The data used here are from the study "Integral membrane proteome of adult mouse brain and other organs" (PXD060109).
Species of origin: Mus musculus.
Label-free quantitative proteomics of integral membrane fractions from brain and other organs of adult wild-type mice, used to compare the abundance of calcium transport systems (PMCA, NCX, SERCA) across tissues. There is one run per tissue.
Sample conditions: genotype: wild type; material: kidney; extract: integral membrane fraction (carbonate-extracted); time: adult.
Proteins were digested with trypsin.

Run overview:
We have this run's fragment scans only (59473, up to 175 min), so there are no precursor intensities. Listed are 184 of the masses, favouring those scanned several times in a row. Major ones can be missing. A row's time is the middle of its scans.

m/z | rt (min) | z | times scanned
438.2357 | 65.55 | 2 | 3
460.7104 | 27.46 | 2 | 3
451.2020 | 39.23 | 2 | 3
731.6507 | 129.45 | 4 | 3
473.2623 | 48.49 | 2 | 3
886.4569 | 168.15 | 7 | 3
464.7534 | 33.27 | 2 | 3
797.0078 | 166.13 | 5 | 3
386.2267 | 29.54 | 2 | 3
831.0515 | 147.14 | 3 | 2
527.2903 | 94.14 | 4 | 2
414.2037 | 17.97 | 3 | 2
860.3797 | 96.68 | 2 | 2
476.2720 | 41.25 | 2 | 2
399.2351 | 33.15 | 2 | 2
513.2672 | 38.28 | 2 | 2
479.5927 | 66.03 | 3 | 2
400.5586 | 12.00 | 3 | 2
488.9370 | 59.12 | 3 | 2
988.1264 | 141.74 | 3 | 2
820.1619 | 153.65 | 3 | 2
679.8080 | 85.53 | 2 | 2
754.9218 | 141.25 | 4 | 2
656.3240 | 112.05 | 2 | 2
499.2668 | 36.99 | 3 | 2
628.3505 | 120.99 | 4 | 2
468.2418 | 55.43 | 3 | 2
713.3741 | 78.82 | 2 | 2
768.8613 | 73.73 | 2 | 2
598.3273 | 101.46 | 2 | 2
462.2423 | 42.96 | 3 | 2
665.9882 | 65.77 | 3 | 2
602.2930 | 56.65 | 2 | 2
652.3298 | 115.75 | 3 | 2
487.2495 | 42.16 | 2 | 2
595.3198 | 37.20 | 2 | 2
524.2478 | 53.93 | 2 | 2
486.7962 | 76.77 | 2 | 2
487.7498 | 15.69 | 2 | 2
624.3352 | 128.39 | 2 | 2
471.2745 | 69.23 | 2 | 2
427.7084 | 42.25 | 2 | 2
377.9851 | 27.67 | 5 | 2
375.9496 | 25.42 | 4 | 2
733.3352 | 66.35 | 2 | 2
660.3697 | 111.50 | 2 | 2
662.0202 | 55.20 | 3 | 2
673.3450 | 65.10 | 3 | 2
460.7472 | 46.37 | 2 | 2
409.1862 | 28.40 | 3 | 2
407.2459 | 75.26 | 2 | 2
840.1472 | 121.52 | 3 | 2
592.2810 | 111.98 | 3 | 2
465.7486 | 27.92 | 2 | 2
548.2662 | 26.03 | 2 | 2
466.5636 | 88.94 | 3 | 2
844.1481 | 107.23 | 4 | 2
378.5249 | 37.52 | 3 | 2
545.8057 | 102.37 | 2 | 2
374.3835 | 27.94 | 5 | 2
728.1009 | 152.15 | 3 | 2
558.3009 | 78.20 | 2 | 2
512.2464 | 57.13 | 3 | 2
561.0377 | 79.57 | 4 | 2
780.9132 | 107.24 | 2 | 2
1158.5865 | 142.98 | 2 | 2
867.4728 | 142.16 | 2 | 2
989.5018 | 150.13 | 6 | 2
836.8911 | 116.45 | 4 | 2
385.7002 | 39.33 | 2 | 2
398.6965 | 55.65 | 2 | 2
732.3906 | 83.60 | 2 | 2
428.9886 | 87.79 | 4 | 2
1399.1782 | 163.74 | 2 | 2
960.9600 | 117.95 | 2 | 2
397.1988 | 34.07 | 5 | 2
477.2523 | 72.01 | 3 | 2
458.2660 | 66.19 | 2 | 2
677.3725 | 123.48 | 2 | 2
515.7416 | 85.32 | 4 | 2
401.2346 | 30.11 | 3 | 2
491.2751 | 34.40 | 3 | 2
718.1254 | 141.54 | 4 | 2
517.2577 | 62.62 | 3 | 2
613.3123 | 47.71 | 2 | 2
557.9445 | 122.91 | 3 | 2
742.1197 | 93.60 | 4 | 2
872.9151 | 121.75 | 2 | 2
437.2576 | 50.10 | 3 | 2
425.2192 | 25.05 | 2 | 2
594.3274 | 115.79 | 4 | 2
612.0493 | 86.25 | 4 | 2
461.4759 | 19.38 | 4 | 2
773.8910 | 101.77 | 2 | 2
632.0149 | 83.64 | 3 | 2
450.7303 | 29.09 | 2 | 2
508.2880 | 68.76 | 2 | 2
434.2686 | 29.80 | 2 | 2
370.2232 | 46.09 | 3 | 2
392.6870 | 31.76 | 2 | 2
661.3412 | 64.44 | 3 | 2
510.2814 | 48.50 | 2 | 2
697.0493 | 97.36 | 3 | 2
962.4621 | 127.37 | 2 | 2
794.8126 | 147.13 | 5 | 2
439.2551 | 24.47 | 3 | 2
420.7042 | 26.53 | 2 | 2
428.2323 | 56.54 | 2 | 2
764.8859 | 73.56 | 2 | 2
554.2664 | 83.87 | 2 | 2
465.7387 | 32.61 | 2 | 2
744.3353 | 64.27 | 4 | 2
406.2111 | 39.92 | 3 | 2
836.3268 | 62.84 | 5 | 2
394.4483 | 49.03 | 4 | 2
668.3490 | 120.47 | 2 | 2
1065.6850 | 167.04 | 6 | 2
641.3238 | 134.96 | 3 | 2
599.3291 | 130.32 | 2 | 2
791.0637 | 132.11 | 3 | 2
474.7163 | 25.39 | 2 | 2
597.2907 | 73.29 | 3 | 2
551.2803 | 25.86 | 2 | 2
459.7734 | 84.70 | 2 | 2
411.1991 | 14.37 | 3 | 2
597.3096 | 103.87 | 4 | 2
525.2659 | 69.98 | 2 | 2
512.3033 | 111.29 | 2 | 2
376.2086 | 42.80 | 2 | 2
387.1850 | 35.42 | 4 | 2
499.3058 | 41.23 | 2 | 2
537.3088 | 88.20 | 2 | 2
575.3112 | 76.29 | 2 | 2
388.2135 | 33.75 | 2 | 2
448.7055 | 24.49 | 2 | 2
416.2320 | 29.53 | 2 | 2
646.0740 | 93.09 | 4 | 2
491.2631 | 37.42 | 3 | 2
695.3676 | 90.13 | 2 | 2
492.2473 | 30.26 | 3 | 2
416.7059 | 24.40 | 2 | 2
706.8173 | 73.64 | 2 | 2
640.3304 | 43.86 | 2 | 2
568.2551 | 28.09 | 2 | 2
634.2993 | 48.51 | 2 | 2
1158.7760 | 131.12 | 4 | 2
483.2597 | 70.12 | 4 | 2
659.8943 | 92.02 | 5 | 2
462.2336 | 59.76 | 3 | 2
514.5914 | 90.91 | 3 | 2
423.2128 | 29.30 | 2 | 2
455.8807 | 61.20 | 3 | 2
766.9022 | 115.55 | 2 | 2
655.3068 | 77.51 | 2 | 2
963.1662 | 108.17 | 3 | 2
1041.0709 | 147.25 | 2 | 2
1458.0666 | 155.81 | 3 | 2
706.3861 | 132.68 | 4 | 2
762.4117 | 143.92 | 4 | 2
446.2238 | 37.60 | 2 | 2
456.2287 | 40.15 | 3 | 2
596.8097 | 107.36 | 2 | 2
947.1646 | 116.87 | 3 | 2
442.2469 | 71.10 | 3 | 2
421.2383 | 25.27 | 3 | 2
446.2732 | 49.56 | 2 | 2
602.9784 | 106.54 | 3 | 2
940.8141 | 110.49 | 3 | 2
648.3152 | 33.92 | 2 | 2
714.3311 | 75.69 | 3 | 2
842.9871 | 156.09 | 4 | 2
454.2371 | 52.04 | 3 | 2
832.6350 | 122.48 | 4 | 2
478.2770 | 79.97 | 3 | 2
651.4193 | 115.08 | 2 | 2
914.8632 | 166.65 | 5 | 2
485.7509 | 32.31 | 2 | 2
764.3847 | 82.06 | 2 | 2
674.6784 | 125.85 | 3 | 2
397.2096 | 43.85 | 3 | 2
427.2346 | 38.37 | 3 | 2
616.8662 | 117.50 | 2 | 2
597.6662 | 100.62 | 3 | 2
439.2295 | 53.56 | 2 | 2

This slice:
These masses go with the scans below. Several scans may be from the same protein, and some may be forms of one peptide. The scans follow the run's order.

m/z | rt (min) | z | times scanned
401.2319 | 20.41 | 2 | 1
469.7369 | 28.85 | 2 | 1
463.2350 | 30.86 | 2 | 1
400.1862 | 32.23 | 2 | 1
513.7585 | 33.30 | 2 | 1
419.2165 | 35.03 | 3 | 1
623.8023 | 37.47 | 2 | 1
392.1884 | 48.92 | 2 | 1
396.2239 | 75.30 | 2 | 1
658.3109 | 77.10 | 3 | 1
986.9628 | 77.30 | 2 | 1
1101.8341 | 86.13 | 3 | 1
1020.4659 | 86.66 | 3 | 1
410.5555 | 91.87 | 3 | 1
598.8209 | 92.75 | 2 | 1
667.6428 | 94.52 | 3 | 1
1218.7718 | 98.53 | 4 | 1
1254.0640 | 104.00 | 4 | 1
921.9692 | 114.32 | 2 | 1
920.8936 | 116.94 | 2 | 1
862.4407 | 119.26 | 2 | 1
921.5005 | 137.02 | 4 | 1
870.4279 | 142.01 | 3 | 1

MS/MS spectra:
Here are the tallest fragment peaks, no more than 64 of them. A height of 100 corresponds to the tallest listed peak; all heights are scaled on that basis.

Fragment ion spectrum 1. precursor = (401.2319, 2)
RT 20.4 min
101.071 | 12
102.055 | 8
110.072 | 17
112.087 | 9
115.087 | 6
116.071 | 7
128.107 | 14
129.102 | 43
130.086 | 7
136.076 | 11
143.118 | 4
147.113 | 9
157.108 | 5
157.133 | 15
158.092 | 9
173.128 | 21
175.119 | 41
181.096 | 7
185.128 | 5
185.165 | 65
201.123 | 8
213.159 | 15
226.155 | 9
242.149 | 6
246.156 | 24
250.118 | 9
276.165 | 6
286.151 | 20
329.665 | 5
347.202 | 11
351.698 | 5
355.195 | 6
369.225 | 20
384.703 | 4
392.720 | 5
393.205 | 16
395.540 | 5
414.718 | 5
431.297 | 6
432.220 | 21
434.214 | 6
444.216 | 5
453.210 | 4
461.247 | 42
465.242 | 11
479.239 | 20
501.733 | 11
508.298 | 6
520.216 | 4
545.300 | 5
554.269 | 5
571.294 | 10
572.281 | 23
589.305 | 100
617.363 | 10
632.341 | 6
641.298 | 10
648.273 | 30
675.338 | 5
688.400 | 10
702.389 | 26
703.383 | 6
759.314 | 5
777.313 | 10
Fragment ions: 101.07 (immonium Q) | 112.09 (immonium R-NH3) | 157.11 (y1-H2O) | 158.09 (y1-NH3) | 175.12 (y1) | 185.17 (a2) | 213.16 (b2) | 242.15 (int. LQ) | 276.17 (y2) | 286.15 (y5-H2O^2+) | 347.20 (y3) | 351.70 (y6^2+) | 392.72 (precursor-NH3^2+) | 444.22 (y4-NH3) | 461.25 (y4) | 571.29 (y5-H2O) | 572.28 (y5-NH3) | 589.31 (y5) | 702.39 (y6)
Best match: VLQNATR
Probability: 99%
From: ELMO domain-containing protein 2 (Elmod2, Q8BGF6)

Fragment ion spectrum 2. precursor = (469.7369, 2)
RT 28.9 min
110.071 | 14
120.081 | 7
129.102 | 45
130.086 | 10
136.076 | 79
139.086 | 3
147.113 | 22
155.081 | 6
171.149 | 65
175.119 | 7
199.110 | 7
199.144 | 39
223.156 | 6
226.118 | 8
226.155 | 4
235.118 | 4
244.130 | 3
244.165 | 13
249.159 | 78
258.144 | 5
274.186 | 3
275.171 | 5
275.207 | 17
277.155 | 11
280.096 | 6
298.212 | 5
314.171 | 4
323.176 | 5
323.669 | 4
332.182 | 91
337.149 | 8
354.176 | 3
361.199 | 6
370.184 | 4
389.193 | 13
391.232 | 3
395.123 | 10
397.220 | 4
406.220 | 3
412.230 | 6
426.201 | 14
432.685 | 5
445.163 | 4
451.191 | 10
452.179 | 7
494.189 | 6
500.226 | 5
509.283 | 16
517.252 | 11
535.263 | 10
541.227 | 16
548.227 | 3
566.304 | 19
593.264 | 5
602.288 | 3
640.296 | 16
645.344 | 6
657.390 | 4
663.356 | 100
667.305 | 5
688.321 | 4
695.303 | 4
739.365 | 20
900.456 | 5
Fragment ions: 110.07 (immonium H) | 120.08 (immonium F) | 129.10 (y1-H2O) | 130.09 (y1-NH3) | 147.11 (y1) | 223.16 (a2) | 226.16 (y2-H2O) | 244.17 (y2) | 391.23 (y3) | 688.32 (y5) | 695.30 (b5)
Best match: HIC(+57.02)HFPK
Probability: 90%
From: Dipeptidyl peptidase 4 (Dpp4, P28843)

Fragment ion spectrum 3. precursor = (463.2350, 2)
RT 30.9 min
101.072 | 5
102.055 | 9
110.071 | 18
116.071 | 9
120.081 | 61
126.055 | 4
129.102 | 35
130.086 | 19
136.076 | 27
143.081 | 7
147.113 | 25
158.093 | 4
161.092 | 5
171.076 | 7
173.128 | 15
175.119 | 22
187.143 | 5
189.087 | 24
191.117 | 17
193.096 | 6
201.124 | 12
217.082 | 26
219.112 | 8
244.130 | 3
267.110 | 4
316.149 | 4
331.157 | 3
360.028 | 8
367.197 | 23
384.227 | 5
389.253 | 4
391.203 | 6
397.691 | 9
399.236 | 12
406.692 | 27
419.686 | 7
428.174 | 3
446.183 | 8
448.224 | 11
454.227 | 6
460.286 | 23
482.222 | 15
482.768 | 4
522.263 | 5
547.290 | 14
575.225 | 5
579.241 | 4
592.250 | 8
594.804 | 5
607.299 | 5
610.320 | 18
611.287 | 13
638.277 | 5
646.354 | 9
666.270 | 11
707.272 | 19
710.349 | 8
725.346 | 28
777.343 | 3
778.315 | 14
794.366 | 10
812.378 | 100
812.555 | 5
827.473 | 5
Fragment ions: 129.10 (y1-H2O) | 130.09 (y1-NH3) | 136.08 (immonium Y) | 147.11 (y1) | 173.13 (a2) | 201.12 (b2) | 316.15 (b3) | 367.20 (y3) | 397.69 (y7-H2O^2+) | 406.69 (y7^2+) | 454.23 (precursor-H2O^2+) | 482.22 (y4) | 610.32 (y5) | 725.35 (y6) | 794.37 (y7-H2O) | 812.38 (y7)
Best match: ISDKDGYK
Probability: 99%
From: Dipeptidyl peptidase 4 (Dpp4, P28843)

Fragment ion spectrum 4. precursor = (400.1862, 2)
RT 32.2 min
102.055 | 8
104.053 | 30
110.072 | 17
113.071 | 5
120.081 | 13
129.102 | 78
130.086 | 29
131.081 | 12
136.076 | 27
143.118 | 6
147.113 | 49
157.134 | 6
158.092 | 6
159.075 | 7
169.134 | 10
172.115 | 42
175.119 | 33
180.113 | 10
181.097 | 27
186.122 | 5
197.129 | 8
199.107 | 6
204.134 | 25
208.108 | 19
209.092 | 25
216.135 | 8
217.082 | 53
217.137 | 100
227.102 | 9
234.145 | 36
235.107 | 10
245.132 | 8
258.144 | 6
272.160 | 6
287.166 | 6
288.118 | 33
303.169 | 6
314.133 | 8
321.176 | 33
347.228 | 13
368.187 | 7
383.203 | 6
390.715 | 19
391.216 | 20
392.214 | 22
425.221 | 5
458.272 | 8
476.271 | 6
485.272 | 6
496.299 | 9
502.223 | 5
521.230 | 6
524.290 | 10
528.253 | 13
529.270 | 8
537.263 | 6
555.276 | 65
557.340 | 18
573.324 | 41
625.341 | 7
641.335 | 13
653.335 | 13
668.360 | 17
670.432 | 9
Fragment ions: 104.05 (immonium M) | 120.08 (immonium F) | 129.10 (y1-H2O) | 130.09 (y1-NH3) | 147.11 (y1) | 216.14 (y2-H2O) | 234.15 (y2) | 368.19 (precursor-CH4SO^2+)
Best match: M(+15.99)GFVDSK
Probability: 90%
From: Dipeptidyl peptidase 4 (Dpp4, P28843)

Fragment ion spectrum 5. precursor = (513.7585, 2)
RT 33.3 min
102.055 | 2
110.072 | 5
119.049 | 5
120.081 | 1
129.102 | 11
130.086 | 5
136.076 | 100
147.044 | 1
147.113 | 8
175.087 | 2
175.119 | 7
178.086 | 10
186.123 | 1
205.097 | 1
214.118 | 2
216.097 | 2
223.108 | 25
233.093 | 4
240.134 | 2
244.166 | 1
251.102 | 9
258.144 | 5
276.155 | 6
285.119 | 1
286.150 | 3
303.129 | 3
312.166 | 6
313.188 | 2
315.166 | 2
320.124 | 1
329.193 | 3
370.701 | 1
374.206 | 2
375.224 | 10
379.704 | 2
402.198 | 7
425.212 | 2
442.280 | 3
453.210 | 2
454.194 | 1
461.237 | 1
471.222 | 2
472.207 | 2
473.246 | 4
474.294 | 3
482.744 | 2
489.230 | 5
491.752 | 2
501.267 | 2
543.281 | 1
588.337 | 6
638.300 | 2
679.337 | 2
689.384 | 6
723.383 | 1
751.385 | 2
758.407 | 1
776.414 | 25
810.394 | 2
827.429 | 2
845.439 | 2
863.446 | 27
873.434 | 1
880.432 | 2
Fragment ions: 102.06 (immonium E) | 129.10 (y1-H2O) | 130.09 (y1-NH3) | 136.08 (immonium Y) | 147.11 (y1) | 186.12 (int. NV-CO) | 214.12 (int. NV) | 216.10 (int. TN) | 223.11 (a2) | 233.09 (b2-H2O) | 251.10 (b2) | 258.14 (y2-H2O) | 276.16 (y2) | 285.12 (int. STN-H2O) | 303.13 (int. STN) | 313.19 (int. NVV) | 315.17 (int. TNV) | 320.12 (b3-H2O) | 375.22 (y3) | 379.70 (y7-H2O^2+) | 402.20 (int. STNV) | 474.29 (y4) | 588.34 (y5) | 689.38 (y6) | 758.41 (y7-H2O) | 776.41 (y7) | 845.44 (y8-H2O) | 863.45 (y8)
Best match: YSSTNVVEK
Probability: 99%
From: B-cell receptor-associated protein 29 (Bcap29, Q61334)

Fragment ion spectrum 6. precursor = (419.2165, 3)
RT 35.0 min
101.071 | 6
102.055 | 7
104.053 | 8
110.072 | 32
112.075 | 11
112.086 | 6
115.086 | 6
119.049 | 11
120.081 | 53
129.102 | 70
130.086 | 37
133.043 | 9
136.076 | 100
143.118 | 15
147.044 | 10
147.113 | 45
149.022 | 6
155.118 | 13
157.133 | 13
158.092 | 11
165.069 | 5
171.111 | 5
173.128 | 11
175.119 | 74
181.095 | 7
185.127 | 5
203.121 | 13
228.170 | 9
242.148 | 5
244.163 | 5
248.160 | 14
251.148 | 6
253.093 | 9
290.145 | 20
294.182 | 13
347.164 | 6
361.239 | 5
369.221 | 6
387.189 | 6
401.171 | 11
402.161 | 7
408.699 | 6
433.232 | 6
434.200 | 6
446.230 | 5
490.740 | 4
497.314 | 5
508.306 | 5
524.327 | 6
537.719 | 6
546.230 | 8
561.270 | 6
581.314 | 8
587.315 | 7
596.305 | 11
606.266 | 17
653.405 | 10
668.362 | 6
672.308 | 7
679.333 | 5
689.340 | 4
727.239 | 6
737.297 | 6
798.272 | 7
Fragment ions: 120.08 (immonium F) | 129.10 (y1-H2O) | 130.09 (y1-NH3) | 133.04 (immonium C(cam)) | 147.11 (y1) | 248.16 (y2) | 361.24 (y3) | 434.20 (y7-NH3^2+) | 508.31 (y4)
Best match: DKKDC(+57.02)TFITK
Probability: 90%
From: Dipeptidyl peptidase 4 (Dpp4, P28843)

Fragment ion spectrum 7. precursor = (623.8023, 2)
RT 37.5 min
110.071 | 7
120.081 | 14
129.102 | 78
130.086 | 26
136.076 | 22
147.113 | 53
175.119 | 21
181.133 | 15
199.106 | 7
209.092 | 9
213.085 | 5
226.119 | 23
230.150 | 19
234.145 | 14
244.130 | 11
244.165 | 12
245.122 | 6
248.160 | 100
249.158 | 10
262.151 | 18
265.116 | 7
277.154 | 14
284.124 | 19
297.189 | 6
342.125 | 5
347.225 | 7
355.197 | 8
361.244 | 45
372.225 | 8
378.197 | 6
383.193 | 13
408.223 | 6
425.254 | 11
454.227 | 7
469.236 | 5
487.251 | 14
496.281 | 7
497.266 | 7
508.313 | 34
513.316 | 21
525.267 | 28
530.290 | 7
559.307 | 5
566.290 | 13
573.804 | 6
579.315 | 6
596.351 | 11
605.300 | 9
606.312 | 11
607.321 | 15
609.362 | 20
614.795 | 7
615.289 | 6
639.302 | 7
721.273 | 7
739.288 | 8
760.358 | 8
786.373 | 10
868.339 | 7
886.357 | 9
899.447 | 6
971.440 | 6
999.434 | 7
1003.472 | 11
Compared with scan 6, this peptide measures about 9.04 Da lighter. Recurring here: scan 6's y1, y2, y3 and y4.
Fragment ions: 120.08 (immonium F) | 129.10 (y1-H2O) | 130.09 (y1-NH3) | 147.11 (y1) | 226.12 (b2-H2O) | 230.15 (y2-H2O) | 244.13 (b2) | 248.16 (y2) | 355.20 (b3-NH3) | 361.24 (y3) | 372.23 (b3) | 469.24 (b4-H2O) | 487.25 (b4) | 508.31 (y4) | 566.29 (y9^2+) | 609.36 (y5) | 614.80 (precursor-H2O^2+) | 615.29 (precursor-NH3^2+) | 721.27 (b6-H2O) | 739.29 (b6) | 760.36 (y6) | 868.34 (b7-H2O) | 886.36 (b7) | 999.43 (b8) | 1003.47 (y8)
Best match: DKKDC(+47.98)TFITK
Probability: 90%
From: Dipeptidyl peptidase 4 (Dpp4, P28843)

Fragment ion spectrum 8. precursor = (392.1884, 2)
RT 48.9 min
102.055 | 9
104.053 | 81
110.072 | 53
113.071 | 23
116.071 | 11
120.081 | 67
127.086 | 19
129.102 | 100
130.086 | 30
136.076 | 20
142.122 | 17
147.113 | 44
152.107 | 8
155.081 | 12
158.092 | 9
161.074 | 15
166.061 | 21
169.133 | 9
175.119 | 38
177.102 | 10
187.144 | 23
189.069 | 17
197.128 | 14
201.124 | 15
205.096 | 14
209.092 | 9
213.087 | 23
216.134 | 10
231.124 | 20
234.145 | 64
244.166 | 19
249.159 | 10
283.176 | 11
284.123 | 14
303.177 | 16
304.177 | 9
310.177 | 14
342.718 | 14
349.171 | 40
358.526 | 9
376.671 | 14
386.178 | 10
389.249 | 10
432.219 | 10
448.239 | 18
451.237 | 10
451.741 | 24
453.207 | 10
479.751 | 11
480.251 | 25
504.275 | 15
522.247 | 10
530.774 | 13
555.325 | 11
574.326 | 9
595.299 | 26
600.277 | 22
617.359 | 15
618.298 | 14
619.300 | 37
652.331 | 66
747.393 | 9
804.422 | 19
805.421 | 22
Fragment ions: 104.05 (immonium M) | 120.08 (immonium F) | 129.10 (y1-H2O) | 130.09 (y1-NH3) | 147.11 (y1) | 161.07 (a2) | 189.07 (b2) | 216.13 (y2-H2O) | 234.15 (y2) | 349.17 (y3) | 448.24 (y4) | 652.33 (y6)
Best match: MGFVDSK
Probability: 99%
From: Dipeptidyl peptidase 4 (Dpp4, P28843)

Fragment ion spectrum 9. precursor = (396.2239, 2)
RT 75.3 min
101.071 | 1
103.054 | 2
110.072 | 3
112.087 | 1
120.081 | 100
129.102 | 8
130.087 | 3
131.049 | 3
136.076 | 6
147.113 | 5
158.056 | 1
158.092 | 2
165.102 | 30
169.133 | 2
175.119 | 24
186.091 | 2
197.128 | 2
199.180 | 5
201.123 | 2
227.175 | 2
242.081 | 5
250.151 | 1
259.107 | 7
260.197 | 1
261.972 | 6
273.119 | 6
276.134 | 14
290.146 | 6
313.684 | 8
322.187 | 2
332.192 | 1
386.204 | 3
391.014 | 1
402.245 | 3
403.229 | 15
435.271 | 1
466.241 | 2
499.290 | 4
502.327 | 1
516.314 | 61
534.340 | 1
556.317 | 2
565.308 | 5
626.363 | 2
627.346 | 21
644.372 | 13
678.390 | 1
Fragment ions: -
Best match: unidentified

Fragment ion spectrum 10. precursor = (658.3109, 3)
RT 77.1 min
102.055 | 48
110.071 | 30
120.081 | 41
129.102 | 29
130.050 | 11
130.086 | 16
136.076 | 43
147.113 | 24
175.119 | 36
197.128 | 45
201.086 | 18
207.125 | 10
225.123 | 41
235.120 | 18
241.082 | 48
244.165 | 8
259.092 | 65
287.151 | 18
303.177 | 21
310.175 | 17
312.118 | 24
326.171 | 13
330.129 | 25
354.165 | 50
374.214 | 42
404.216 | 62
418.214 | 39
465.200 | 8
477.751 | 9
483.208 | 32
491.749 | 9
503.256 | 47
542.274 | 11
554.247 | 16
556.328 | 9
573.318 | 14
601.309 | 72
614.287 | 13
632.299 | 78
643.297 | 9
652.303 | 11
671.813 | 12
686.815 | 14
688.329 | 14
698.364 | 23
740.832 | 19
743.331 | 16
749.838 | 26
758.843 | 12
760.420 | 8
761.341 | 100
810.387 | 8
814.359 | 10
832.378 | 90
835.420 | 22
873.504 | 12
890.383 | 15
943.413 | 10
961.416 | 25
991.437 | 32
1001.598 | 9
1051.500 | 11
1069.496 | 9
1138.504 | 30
Fragment ions: 102.06 (immonium E) | 110.07 (immonium H) | 120.08 (immonium F) | 129.10 (y1-H2O) | 130.09 (y1-NH3) | 136.08 (immonium Y) | 147.11 (y1) | 287.15 (b2-NH3) | 310.18 (y2) | 418.21 (b7^2+) | 491.75 (b8^2+) | 542.27 (b9^2+) | 573.32 (a5) | 601.31 (b5) | 614.29 (y5-NH3) | 643.30 (b11^2+) | 652.30 (precursor-H2O^3+) | 671.81 (b12^2+) | 686.82 (y12^2+) | 688.33 (y6) | 698.36 (b6) | 749.84 (b14-H2O^2+) | 758.84 (b14^2+) | 832.38 (b15^2+) | 835.42 (b7) | 890.38 (y8) | 991.44 (y9) | 1138.50 (y10)
Best match: FRPAEPHFTSDGSSFYK
Probability: 99%
From: Dipeptidyl peptidase 4 (Dpp4, P28843)

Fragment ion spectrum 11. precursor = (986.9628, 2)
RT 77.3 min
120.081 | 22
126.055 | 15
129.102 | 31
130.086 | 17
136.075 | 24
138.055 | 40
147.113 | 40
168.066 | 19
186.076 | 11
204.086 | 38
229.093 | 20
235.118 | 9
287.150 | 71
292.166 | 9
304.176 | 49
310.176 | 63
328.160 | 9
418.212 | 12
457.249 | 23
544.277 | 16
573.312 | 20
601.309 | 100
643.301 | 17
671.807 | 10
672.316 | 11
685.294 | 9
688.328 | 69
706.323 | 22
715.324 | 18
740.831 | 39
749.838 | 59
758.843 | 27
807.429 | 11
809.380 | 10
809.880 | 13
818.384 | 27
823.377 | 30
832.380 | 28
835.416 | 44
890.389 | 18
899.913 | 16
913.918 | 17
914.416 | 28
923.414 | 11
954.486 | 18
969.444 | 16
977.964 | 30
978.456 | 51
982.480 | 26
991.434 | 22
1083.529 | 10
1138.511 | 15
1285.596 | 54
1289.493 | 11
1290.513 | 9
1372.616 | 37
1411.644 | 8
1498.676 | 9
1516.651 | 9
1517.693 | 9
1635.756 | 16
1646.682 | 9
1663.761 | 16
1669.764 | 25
The same neutral mass as scan 10, in a different charge state and at about the same time. Recurring here: that scan's b14^2+, b15^2+, y1, y2, y6, y8, y9 and y10.
Fragment ions: 120.08 (immonium F) | 129.10 (y1-H2O) | 130.09 (y1-NH3) | 136.08 (immonium Y) | 147.11 (y1) | 235.12 (int. PH) | 287.15 (b2-NH3) | 292.17 (y2-H2O) | 304.18 (b2) | 310.18 (y2) | 457.25 (y3) | 544.28 (y4) | 573.31 (a5) | 601.31 (b5) | 643.30 (b11^2+) | 671.81 (b12^2+) | 685.29 (int. PHFTSD) | 688.33 (y6) | 706.32 (b13-H2O^2+) | 715.32 (b13^2+) | 749.84 (b14-H2O^2+) | 758.84 (b14^2+) | 807.43 (a7) | 818.38 (b7-NH3) | 823.38 (b15-H2O^2+) | 832.38 (b15^2+) | 835.42 (b7) | 890.39 (y8) | 913.92 (b16^2+) | 914.42 (b16^2+ 13C) | 977.96 (precursor-H2O^2+) | 978.46 (precursor-NH3^2+) | 982.48 (b8) | 991.43 (y9) | 1083.53 (b9) | 1138.51 (y10) | 1285.60 (b11) | 1372.62 (y12) | 1411.64 (b13-H2O) | 1498.68 (b14-H2O) | 1635.76 (a15) | 1663.76 (b15) | 1669.76 (y15)
Best match: FRPAEPHFTSDGSSFYK
Probability: 99%
From: Dipeptidyl peptidase 4 (Dpp4, P28843)

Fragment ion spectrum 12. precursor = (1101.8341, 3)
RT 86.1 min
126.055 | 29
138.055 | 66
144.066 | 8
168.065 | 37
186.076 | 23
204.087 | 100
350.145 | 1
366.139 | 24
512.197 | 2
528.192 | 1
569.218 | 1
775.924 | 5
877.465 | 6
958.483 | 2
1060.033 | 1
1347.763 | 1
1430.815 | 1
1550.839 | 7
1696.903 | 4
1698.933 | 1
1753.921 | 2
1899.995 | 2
Fragment ions: -
Best match: no confident match

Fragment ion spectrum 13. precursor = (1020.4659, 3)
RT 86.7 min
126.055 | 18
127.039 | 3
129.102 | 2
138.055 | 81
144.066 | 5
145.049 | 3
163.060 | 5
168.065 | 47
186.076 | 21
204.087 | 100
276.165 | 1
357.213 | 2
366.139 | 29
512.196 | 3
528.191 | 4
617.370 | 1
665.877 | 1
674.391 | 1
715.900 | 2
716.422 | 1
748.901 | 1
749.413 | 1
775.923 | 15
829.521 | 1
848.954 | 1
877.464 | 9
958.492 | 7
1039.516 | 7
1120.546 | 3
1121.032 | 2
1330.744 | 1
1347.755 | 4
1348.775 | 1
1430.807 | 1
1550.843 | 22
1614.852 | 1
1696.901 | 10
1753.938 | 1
Fragment ions: 138.06 (HexNAc fragment) | 144.07 (HexNAc fragment) | 168.07 (HexNAc-2H2O) | 186.08 (HexNAc-H2O) | 204.09 (HexNAc) | 276.17 (y2) | 357.21 (b3) | 366.14 (HexHexNAc) | 512.20 (HexHexNAcFuc) | 528.19 (Hex2HexNAc) | 617.37 (b5) | 674.39 (Y0^2+) | 716.42 (b6) | 775.92 (Y1^2+) | 829.52 (b7) | 848.95 (Y1+Fuc^2+) | 877.46 (Y2^2+) | 958.49 (Y3^2+) | 1039.52 (Y4^2+) | 1120.55 (Y5^2+) | 1347.76 (Y0) | 1550.84 (Y1) | 1696.90 (Y1+Fuc) | 1753.94 (Y2)
Best match: KLDFIVLNETR with an N-glycan of about 1712 Da, composition not settled
Probability: 90%
From: Dipeptidyl peptidase 4 (Dpp4, P28843)

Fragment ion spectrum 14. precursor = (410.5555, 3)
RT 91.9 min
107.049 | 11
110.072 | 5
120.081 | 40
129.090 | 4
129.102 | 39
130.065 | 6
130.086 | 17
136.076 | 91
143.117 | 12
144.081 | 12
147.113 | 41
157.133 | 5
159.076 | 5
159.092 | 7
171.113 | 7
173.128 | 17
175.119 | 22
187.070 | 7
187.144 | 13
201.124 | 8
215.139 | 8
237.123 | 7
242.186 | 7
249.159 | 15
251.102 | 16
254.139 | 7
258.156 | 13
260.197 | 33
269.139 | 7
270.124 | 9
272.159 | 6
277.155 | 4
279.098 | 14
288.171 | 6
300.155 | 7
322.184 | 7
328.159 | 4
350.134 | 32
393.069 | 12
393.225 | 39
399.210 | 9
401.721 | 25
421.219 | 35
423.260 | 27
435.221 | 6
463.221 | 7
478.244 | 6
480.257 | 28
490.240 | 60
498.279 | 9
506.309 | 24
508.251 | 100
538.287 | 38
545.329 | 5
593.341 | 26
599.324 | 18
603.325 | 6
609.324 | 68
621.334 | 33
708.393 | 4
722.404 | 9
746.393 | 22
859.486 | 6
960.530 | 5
Fragment ions: 129.10 (y1-H2O) | 130.09 (y1-NH3) | 136.08 (immonium Y) | 147.11 (y1) | 159.08 (int. AD-CO) | 173.13 (int. SL-CO) | 187.07 (int. AD) | 201.12 (int. SL) | 242.19 (y2-H2O) | 249.16 (int. YL-CO) | 251.10 (int. YS) | 258.16 (b2) | 260.20 (y2) | 272.16 (int. SLA) | 277.16 (int. YL) | 279.10 (int. DY) | 300.16 (int. LAD) | 350.13 (int. ADY) | 393.23 (a3) | 421.22 (b3) | 423.26 (y3) | 435.22 (int. YSLA) | 463.22 (int. LADY) | 478.24 (y8-NH3^2+) | 480.26 (a4) | 490.24 (b4-H2O) | 508.25 (b4) | 538.29 (y4) | 593.34 (a5) | 603.33 (b5-H2O) | 609.32 (y5) | 621.33 (b5) | 722.40 (y6)
Best match: RTYSLADYLK
Probability: 99%
From: Dipeptidyl peptidase 4 (Dpp4, P28843)
Further peaks fit a co-eluting peptide: VGITLFTVSHR, 3+, precursor 410.57. Ions: 175.12 (y1) | 399.21 (y3) | 498.28 (y4) | 599.32 (y5) | 746.39 (y6) | 960.53 (y8)

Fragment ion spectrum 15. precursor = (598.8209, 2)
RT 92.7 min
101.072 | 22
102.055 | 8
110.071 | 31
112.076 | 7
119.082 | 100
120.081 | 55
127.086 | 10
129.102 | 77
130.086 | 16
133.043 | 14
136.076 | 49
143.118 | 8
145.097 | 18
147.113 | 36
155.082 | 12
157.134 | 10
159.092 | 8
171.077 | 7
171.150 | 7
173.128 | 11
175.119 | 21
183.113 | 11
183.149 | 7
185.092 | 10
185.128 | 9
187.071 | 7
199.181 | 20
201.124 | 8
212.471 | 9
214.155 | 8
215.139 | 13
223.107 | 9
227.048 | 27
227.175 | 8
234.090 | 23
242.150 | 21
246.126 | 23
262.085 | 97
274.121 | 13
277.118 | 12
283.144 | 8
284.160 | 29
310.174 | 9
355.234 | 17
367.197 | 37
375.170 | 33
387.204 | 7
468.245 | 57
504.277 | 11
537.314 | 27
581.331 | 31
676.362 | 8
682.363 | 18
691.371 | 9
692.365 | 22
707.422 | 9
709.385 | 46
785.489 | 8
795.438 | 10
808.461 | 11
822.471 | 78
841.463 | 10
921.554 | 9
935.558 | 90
Fragment ions: 101.07 (immonium Q) | 129.10 (y1-H2O) | 130.09 (y1-NH3) | 133.04 (immonium C(cam)) | 136.08 (immonium Y) | 147.11 (y1) | 199.18 (int. LL-CO) | 214.16 (int. LQ-CO) | 215.14 (int. IT) | 227.18 (int. LL) | 234.09 (a2) | 242.15 (int. LQ) | 246.13 (int. C(+57.02)L-CO) | 262.09 (b2) | 274.12 (int. C(+57.02)L) | 310.17 (y2) | 355.23 (int. LLQ) | 367.20 (y3) | 375.17 (b3) | 387.20 (int. C(+57.02)LL) | 468.25 (y4) | 581.33 (y5) | 691.37 (y6-H2O) | 692.37 (y6-NH3) | 709.39 (y6) | 822.47 (y7) | 935.56 (y8)
Best match: TC(+57.02)LLQITGYK
Probability: 99%
From: ELMO domain-containing protein 2 (Elmod2, Q8BGF6)

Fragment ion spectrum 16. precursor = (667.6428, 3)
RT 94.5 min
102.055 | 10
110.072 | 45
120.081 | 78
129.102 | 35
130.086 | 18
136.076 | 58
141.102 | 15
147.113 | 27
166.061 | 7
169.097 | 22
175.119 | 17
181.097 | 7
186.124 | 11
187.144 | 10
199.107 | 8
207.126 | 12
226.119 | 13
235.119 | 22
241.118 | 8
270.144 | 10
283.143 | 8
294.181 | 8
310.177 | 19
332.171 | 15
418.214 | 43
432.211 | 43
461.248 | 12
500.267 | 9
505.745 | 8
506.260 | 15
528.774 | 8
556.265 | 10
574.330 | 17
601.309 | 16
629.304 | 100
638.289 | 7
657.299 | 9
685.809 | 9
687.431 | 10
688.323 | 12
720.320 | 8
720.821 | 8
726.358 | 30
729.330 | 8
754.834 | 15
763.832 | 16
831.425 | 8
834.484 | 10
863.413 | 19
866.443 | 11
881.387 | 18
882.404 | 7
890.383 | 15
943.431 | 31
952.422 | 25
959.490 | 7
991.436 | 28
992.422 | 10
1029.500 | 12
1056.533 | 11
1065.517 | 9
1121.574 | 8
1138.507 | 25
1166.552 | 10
Compared with scan 11, this peptide measures about 28.00 Da heavier. The peaks in common include that scan's y1, y2, y6, y8, y9 and y10. Moved by the same mass, divided by the ion's charge: that scan's b2 to 332.17, b5 to 629.30, b7 to 863.41, b11^2+ to 657.30, b12^2+ to 685.81.
Fragment ions: 102.06 (immonium E) | 110.07 (immonium H) | 120.08 (immonium F) | 129.10 (y1-H2O) | 130.09 (y1-NH3) | 136.08 (immonium Y) | 141.10 (int. PA-CO) | 147.11 (y1) | 169.10 (int. PA) | 235.12 (int. PH) | 310.18 (y2) | 332.17 (b2) | 432.21 (b7^2+) | 500.27 (b4) | 505.75 (b8^2+) | 556.27 (b9^2+) | 601.31 (a5) | 629.30 (b5) | 638.29 (y11^2+) | 657.30 (b11^2+) | 685.81 (b12^2+) | 688.32 (y6) | 720.32 (b13-H2O^2+) | 720.82 (b13-NH3^2+) | 726.36 (b6) | 729.33 (b13^2+) | 763.83 (b14-H2O^2+) | 863.41 (b7) | 890.38 (y8) | 991.44 (y9) | 1138.51 (y10)
Best match: (+27.99)-FRPAEPHFTSDGSSFYK
Probability: 80%
From: Dipeptidyl peptidase 4 (Dpp4, P28843), if the peptide is right

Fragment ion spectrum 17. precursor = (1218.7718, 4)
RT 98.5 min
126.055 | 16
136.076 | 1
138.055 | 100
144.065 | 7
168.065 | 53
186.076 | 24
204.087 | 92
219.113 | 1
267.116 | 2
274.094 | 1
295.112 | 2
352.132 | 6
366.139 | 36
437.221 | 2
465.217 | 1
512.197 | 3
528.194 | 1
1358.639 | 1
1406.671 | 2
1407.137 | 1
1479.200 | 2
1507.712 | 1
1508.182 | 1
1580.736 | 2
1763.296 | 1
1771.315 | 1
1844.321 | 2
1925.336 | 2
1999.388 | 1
Fragment ions: -
Best match: no reliable match

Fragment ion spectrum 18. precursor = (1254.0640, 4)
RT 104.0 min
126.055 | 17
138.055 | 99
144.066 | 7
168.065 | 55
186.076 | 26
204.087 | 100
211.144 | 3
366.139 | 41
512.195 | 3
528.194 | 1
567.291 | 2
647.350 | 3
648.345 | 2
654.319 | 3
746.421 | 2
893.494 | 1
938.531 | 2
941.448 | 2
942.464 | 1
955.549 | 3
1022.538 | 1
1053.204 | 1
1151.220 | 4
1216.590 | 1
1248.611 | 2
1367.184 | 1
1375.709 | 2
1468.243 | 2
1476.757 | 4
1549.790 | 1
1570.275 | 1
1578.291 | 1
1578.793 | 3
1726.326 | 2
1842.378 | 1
Fragment ions: -
Best match: unknown

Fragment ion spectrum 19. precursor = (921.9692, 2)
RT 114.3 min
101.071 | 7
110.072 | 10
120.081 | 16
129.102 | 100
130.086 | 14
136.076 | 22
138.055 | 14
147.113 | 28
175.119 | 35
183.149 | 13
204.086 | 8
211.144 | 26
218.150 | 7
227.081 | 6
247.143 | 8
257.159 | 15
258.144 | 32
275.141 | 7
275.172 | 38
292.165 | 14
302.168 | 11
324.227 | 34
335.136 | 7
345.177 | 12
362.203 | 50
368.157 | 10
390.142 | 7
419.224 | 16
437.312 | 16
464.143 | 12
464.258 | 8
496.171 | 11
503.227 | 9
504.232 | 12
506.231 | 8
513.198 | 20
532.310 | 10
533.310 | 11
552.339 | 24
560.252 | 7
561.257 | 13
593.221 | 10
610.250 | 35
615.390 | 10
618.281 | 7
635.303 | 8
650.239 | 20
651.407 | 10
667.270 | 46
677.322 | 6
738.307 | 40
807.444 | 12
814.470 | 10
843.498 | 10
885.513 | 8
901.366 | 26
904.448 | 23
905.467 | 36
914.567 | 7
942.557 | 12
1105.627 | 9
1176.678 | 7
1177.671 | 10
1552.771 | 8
Fragment ions: 101.07 (immonium Q) | 129.10 (y1-H2O) | 130.09 (y1-NH3) | 136.08 (immonium Y) | 147.11 (y1) | 183.15 (int. PL-CO) | 211.14 (int. PL) | 257.16 (y2-H2O) | 258.14 (y2-NH3) | 275.14 (b2-NH3) | 275.17 (y2) | 292.17 (b2) | 324.23 (int. PLL) | 345.18 (y3-NH3) | 362.20 (y3) | 437.31 (int. PLLL) | 464.14 (int. PC(+47.98)SQ) | 496.17 (y4-NH3) | 513.20 (y4) | 552.34 (int. PLLLD) | 593.22 (y5-NH3) | 610.25 (y5) | 615.39 (b5) | 650.24 (y6-NH3) | 651.41 (int. PLLLDV) | 667.27 (y6) | 738.31 (y7) | 843.50 (b7) | 901.37 (y8) | 914.57 (a8) | 942.56 (b8) | 1105.63 (b9)
Best match: KYPLLLDVYAGPC(+47.98)SQK
Probability: 90%
From: Dipeptidyl peptidase 4 (Dpp4, P28843)

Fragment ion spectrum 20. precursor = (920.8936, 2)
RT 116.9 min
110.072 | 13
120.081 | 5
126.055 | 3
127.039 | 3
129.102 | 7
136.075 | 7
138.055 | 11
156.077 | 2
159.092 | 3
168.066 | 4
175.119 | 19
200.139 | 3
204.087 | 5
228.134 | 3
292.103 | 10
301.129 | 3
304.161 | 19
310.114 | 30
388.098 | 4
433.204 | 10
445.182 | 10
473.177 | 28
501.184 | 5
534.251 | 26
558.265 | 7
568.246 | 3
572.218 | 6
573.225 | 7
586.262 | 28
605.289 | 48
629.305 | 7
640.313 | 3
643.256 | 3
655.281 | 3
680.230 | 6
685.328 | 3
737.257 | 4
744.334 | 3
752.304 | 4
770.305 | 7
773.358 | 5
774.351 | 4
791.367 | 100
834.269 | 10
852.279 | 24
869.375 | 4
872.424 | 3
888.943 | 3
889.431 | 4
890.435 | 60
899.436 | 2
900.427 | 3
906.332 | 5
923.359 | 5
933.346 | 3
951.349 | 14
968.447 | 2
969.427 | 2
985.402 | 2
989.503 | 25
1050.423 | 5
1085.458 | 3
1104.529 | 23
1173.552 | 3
Fragment ions: 110.07 (immonium H) | 136.08 (immonium Y) | 159.09 (immonium W) | 175.12 (y1) | 292.10 (b3-H2O) | 301.13 (int. HY) | 304.16 (y2) | 310.11 (b3) | 433.20 (y3) | 445.18 (a4) | 473.18 (b4) | 534.25 (y4) | 558.27 (a5) | 568.25 (b5-H2O) | 586.26 (b5) | 605.29 (y5) | 737.26 (b6) | 773.36 (y6-H2O) | 791.37 (y6) | 834.27 (b7-H2O) | 852.28 (b7) | 872.42 (y7-H2O) | 890.44 (y7) | 923.36 (a8) | 933.35 (b8-H2O) | 951.35 (b8) | 989.50 (y8) | 1050.42 (b9) | 1104.53 (y9)
Best match: GDHYLC(+47.98)DVVWATEER
Probability: 90%
From: Dipeptidyl peptidase 4 (Dpp4, P28843)

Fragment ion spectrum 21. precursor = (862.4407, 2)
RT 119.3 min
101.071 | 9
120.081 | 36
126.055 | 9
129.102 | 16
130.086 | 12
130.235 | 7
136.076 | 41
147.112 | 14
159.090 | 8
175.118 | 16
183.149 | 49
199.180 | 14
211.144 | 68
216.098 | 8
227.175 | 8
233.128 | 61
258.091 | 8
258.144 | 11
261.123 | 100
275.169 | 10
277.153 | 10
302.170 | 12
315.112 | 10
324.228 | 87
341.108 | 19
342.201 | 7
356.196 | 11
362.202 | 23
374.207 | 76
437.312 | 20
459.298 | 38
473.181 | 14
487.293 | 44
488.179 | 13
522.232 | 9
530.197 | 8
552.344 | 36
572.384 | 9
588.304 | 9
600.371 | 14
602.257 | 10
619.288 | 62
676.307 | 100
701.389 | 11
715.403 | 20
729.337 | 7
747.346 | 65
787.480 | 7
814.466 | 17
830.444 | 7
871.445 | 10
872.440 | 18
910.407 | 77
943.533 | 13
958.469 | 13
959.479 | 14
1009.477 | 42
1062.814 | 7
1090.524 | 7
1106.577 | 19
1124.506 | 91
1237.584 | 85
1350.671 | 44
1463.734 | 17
Against scan 19, the neutral mass is about 119.06 Da lighter. The peaks in common include that scan's y1, y2 and y3.
Fragment ions: 101.07 (immonium Q) | 129.10 (y1-H2O) | 130.09 (y1-NH3) | 136.08 (immonium Y) | 147.11 (y1) | 183.15 (int. PL-CO) | 199.18 (int. LL-CO) | 211.14 (int. PL) | 216.10 (int. SQ) | 227.18 (int. LL) | 233.13 (a2) | 258.09 (int. PC(+57.02)) | 258.14 (y2-NH3) | 261.12 (b2) | 275.17 (y2) | 315.11 (int. GPC(+57.02)) | 324.23 (int. PLL) | 342.20 (int. LLD) | 356.20 (b3-H2O) | 362.20 (y3) | 374.21 (b3) | 437.31 (int. PLLL) | 459.30 (a4) | 473.18 (int. PC(+57.02)SQ) | 487.29 (b4) | 522.23 (y4) | 572.38 (a5) | 600.37 (b5) | 602.26 (y5-NH3) | 619.29 (y5) | 676.31 (y6) | 715.40 (b6) | 729.34 (y7-H2O) | 747.35 (y7) | 814.47 (b7) | 910.41 (y8) | 1009.48 (y9) | 1124.51 (y10) | 1237.58 (y11) | 1350.67 (y12) | 1463.73 (y13)
Best match: YPLLLDVYAGPC(+57.02)SQK
Probability: 99%
From: Dipeptidyl peptidase 4 (Dpp4, P28843)

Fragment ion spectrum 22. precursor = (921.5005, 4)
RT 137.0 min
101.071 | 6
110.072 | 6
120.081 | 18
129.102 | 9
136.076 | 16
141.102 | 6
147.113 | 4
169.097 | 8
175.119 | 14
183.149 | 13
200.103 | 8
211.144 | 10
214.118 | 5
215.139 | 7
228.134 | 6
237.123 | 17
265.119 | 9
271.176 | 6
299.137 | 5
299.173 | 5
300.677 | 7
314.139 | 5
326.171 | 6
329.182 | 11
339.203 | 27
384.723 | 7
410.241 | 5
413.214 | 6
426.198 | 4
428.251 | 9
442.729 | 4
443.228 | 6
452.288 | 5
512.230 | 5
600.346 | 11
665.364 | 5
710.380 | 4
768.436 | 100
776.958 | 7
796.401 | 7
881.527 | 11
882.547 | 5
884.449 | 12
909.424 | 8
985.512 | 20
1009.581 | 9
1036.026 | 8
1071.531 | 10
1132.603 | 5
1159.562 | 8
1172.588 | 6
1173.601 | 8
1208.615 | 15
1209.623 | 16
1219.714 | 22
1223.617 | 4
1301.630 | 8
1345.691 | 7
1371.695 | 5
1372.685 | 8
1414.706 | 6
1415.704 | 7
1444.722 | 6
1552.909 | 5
Fragment ions: 101.07 (a2) | 120.08 (immonium F) | 175.12 (y1) | 200.10 (b3) | 228.13 (int. GAV) | 271.18 (a4) | 299.17 (b4) | 300.68 (y6^2+) | 329.18 (int. ASVA) | 339.20 (int. PIQ) | 384.72 (y8^2+) | 410.24 (int. APIQ) | 413.21 (b5) | 452.29 (int. PIQI) | 600.35 (y6) | 710.38 (b8) | 768.44 (y8) | 881.53 (y9) | 1009.58 (y10) | 1219.71 (y12)
Best match: AGAVNPTVKFFIVNIDSLSSSSSAAPIQIPAPASVAR
Probability: 90%
From: Dipeptidyl peptidase 4 (Dpp4, P28843)

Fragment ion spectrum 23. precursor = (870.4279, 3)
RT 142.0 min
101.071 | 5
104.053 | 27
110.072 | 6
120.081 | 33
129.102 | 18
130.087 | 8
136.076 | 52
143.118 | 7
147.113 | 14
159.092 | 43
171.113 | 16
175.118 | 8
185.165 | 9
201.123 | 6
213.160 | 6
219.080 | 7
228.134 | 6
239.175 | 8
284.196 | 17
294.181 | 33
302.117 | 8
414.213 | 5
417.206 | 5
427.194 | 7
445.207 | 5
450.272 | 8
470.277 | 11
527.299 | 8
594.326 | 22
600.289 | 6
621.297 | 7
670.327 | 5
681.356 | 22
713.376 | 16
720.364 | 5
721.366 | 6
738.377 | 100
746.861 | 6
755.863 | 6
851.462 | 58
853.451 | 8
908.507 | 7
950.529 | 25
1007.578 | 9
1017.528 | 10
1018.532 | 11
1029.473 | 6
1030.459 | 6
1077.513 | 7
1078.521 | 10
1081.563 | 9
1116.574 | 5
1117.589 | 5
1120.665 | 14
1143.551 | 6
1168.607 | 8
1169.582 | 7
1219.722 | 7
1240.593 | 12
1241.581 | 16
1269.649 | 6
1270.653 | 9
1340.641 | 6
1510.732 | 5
Fragment ions: 104.05 (immonium M) | 120.08 (immonium F) | 129.10 (y1-H2O) | 130.09 (y1-NH3) | 136.08 (immonium Y) | 143.12 (a2) | 147.11 (y1) | 159.09 (immonium W) | 171.11 (b2) | 185.17 (int. VL-CO) | 201.12 (int. VT) | 213.16 (int. VL) | 219.08 (int. SM) | 284.20 (b3) | 294.18 (y2) | 450.27 (y4) | 470.28 (b4) | 527.30 (b5) | 594.33 (y6) | 681.36 (y7) | 713.38 (b6) | 720.36 (y8-H2O) | 721.37 (y8-H2O 13C) | 738.38 (y8) | 851.46 (y9) | 950.53 (y10) | 1077.51 (b10) | 1078.52 (b10 13C) | 1081.56 (y11) | 1168.61 (y12) | 1269.65 (y13) | 1270.65 (y13 13C)
Best match: VAIWGWSYGGYVTSMVLGSGSGVFK at M+1
Probability: 90%
From: Dipeptidyl peptidase 4 (Dpp4, P28843)

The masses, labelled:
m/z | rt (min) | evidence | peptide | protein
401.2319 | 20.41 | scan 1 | VLQNATR | Elmod2
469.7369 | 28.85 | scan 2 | HIC(+57.02)HFPK | Dpp4
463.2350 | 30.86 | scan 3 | ISDKDGYK | Dpp4
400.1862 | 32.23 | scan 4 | M(+15.99)GFVDSK | Dpp4
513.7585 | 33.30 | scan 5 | YSSTNVVEK | Bcap29
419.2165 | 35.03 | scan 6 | DKKDC(+57.02)TFITK | Dpp4
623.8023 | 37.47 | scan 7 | DKKDC(+47.98)TFITK | Dpp4
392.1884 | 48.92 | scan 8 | MGFVDSK | Dpp4
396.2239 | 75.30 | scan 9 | not assigned | -
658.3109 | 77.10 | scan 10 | FRPAEPHFTSDGSSFYK | Dpp4
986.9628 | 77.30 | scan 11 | FRPAEPHFTSDGSSFYK | Dpp4
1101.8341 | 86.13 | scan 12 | not assigned | -
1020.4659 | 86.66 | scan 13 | KLDFIVLNETR with an N-glycan of about 1712 Da, composition not settled | Dpp4
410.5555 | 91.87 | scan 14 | RTYSLADYLK | Dpp4
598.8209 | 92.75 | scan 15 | TC(+57.02)LLQITGYK | Elmod2
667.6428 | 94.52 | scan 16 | (+27.99)-FRPAEPHFTSDGSSFYK (uncertain) | Dpp4, if the peptide is right
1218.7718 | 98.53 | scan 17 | not assigned | -
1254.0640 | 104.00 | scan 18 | not assigned | -
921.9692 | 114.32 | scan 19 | KYPLLLDVYAGPC(+47.98)SQK | Dpp4
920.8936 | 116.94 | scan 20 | GDHYLC(+47.98)DVVWATEER | Dpp4
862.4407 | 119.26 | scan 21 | YPLLLDVYAGPC(+57.02)SQK | Dpp4
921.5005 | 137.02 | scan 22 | AGAVNPTVKFFIVNIDSLSSSSSAAPIQIPAPASVAR | Dpp4
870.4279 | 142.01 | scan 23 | VAIWGWSYGGYVTSMVLGSGSGVFK at M+1 | Dpp4

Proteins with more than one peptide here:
- Scans 1 and 15: 2 peptides of ELMO domain-containing protein 2 (Elmod2, Q8BGF6). These scans cover residues 58-64 and 97-106 of its 293 residues.
- Scans 2, 3, 4, 6, 7, 8, 10, 11, 13, 14, 19, 20, 21, 22 and 23: 12 peptides of Dipeptidyl peptidase 4 (Dpp4, P28843). These scans cover residues 39-48, 253-304, 351-367, 369-393, 507-517, 533-548, 610-616 and 618-642 of its 760 residues. Scan 16 may belong here too.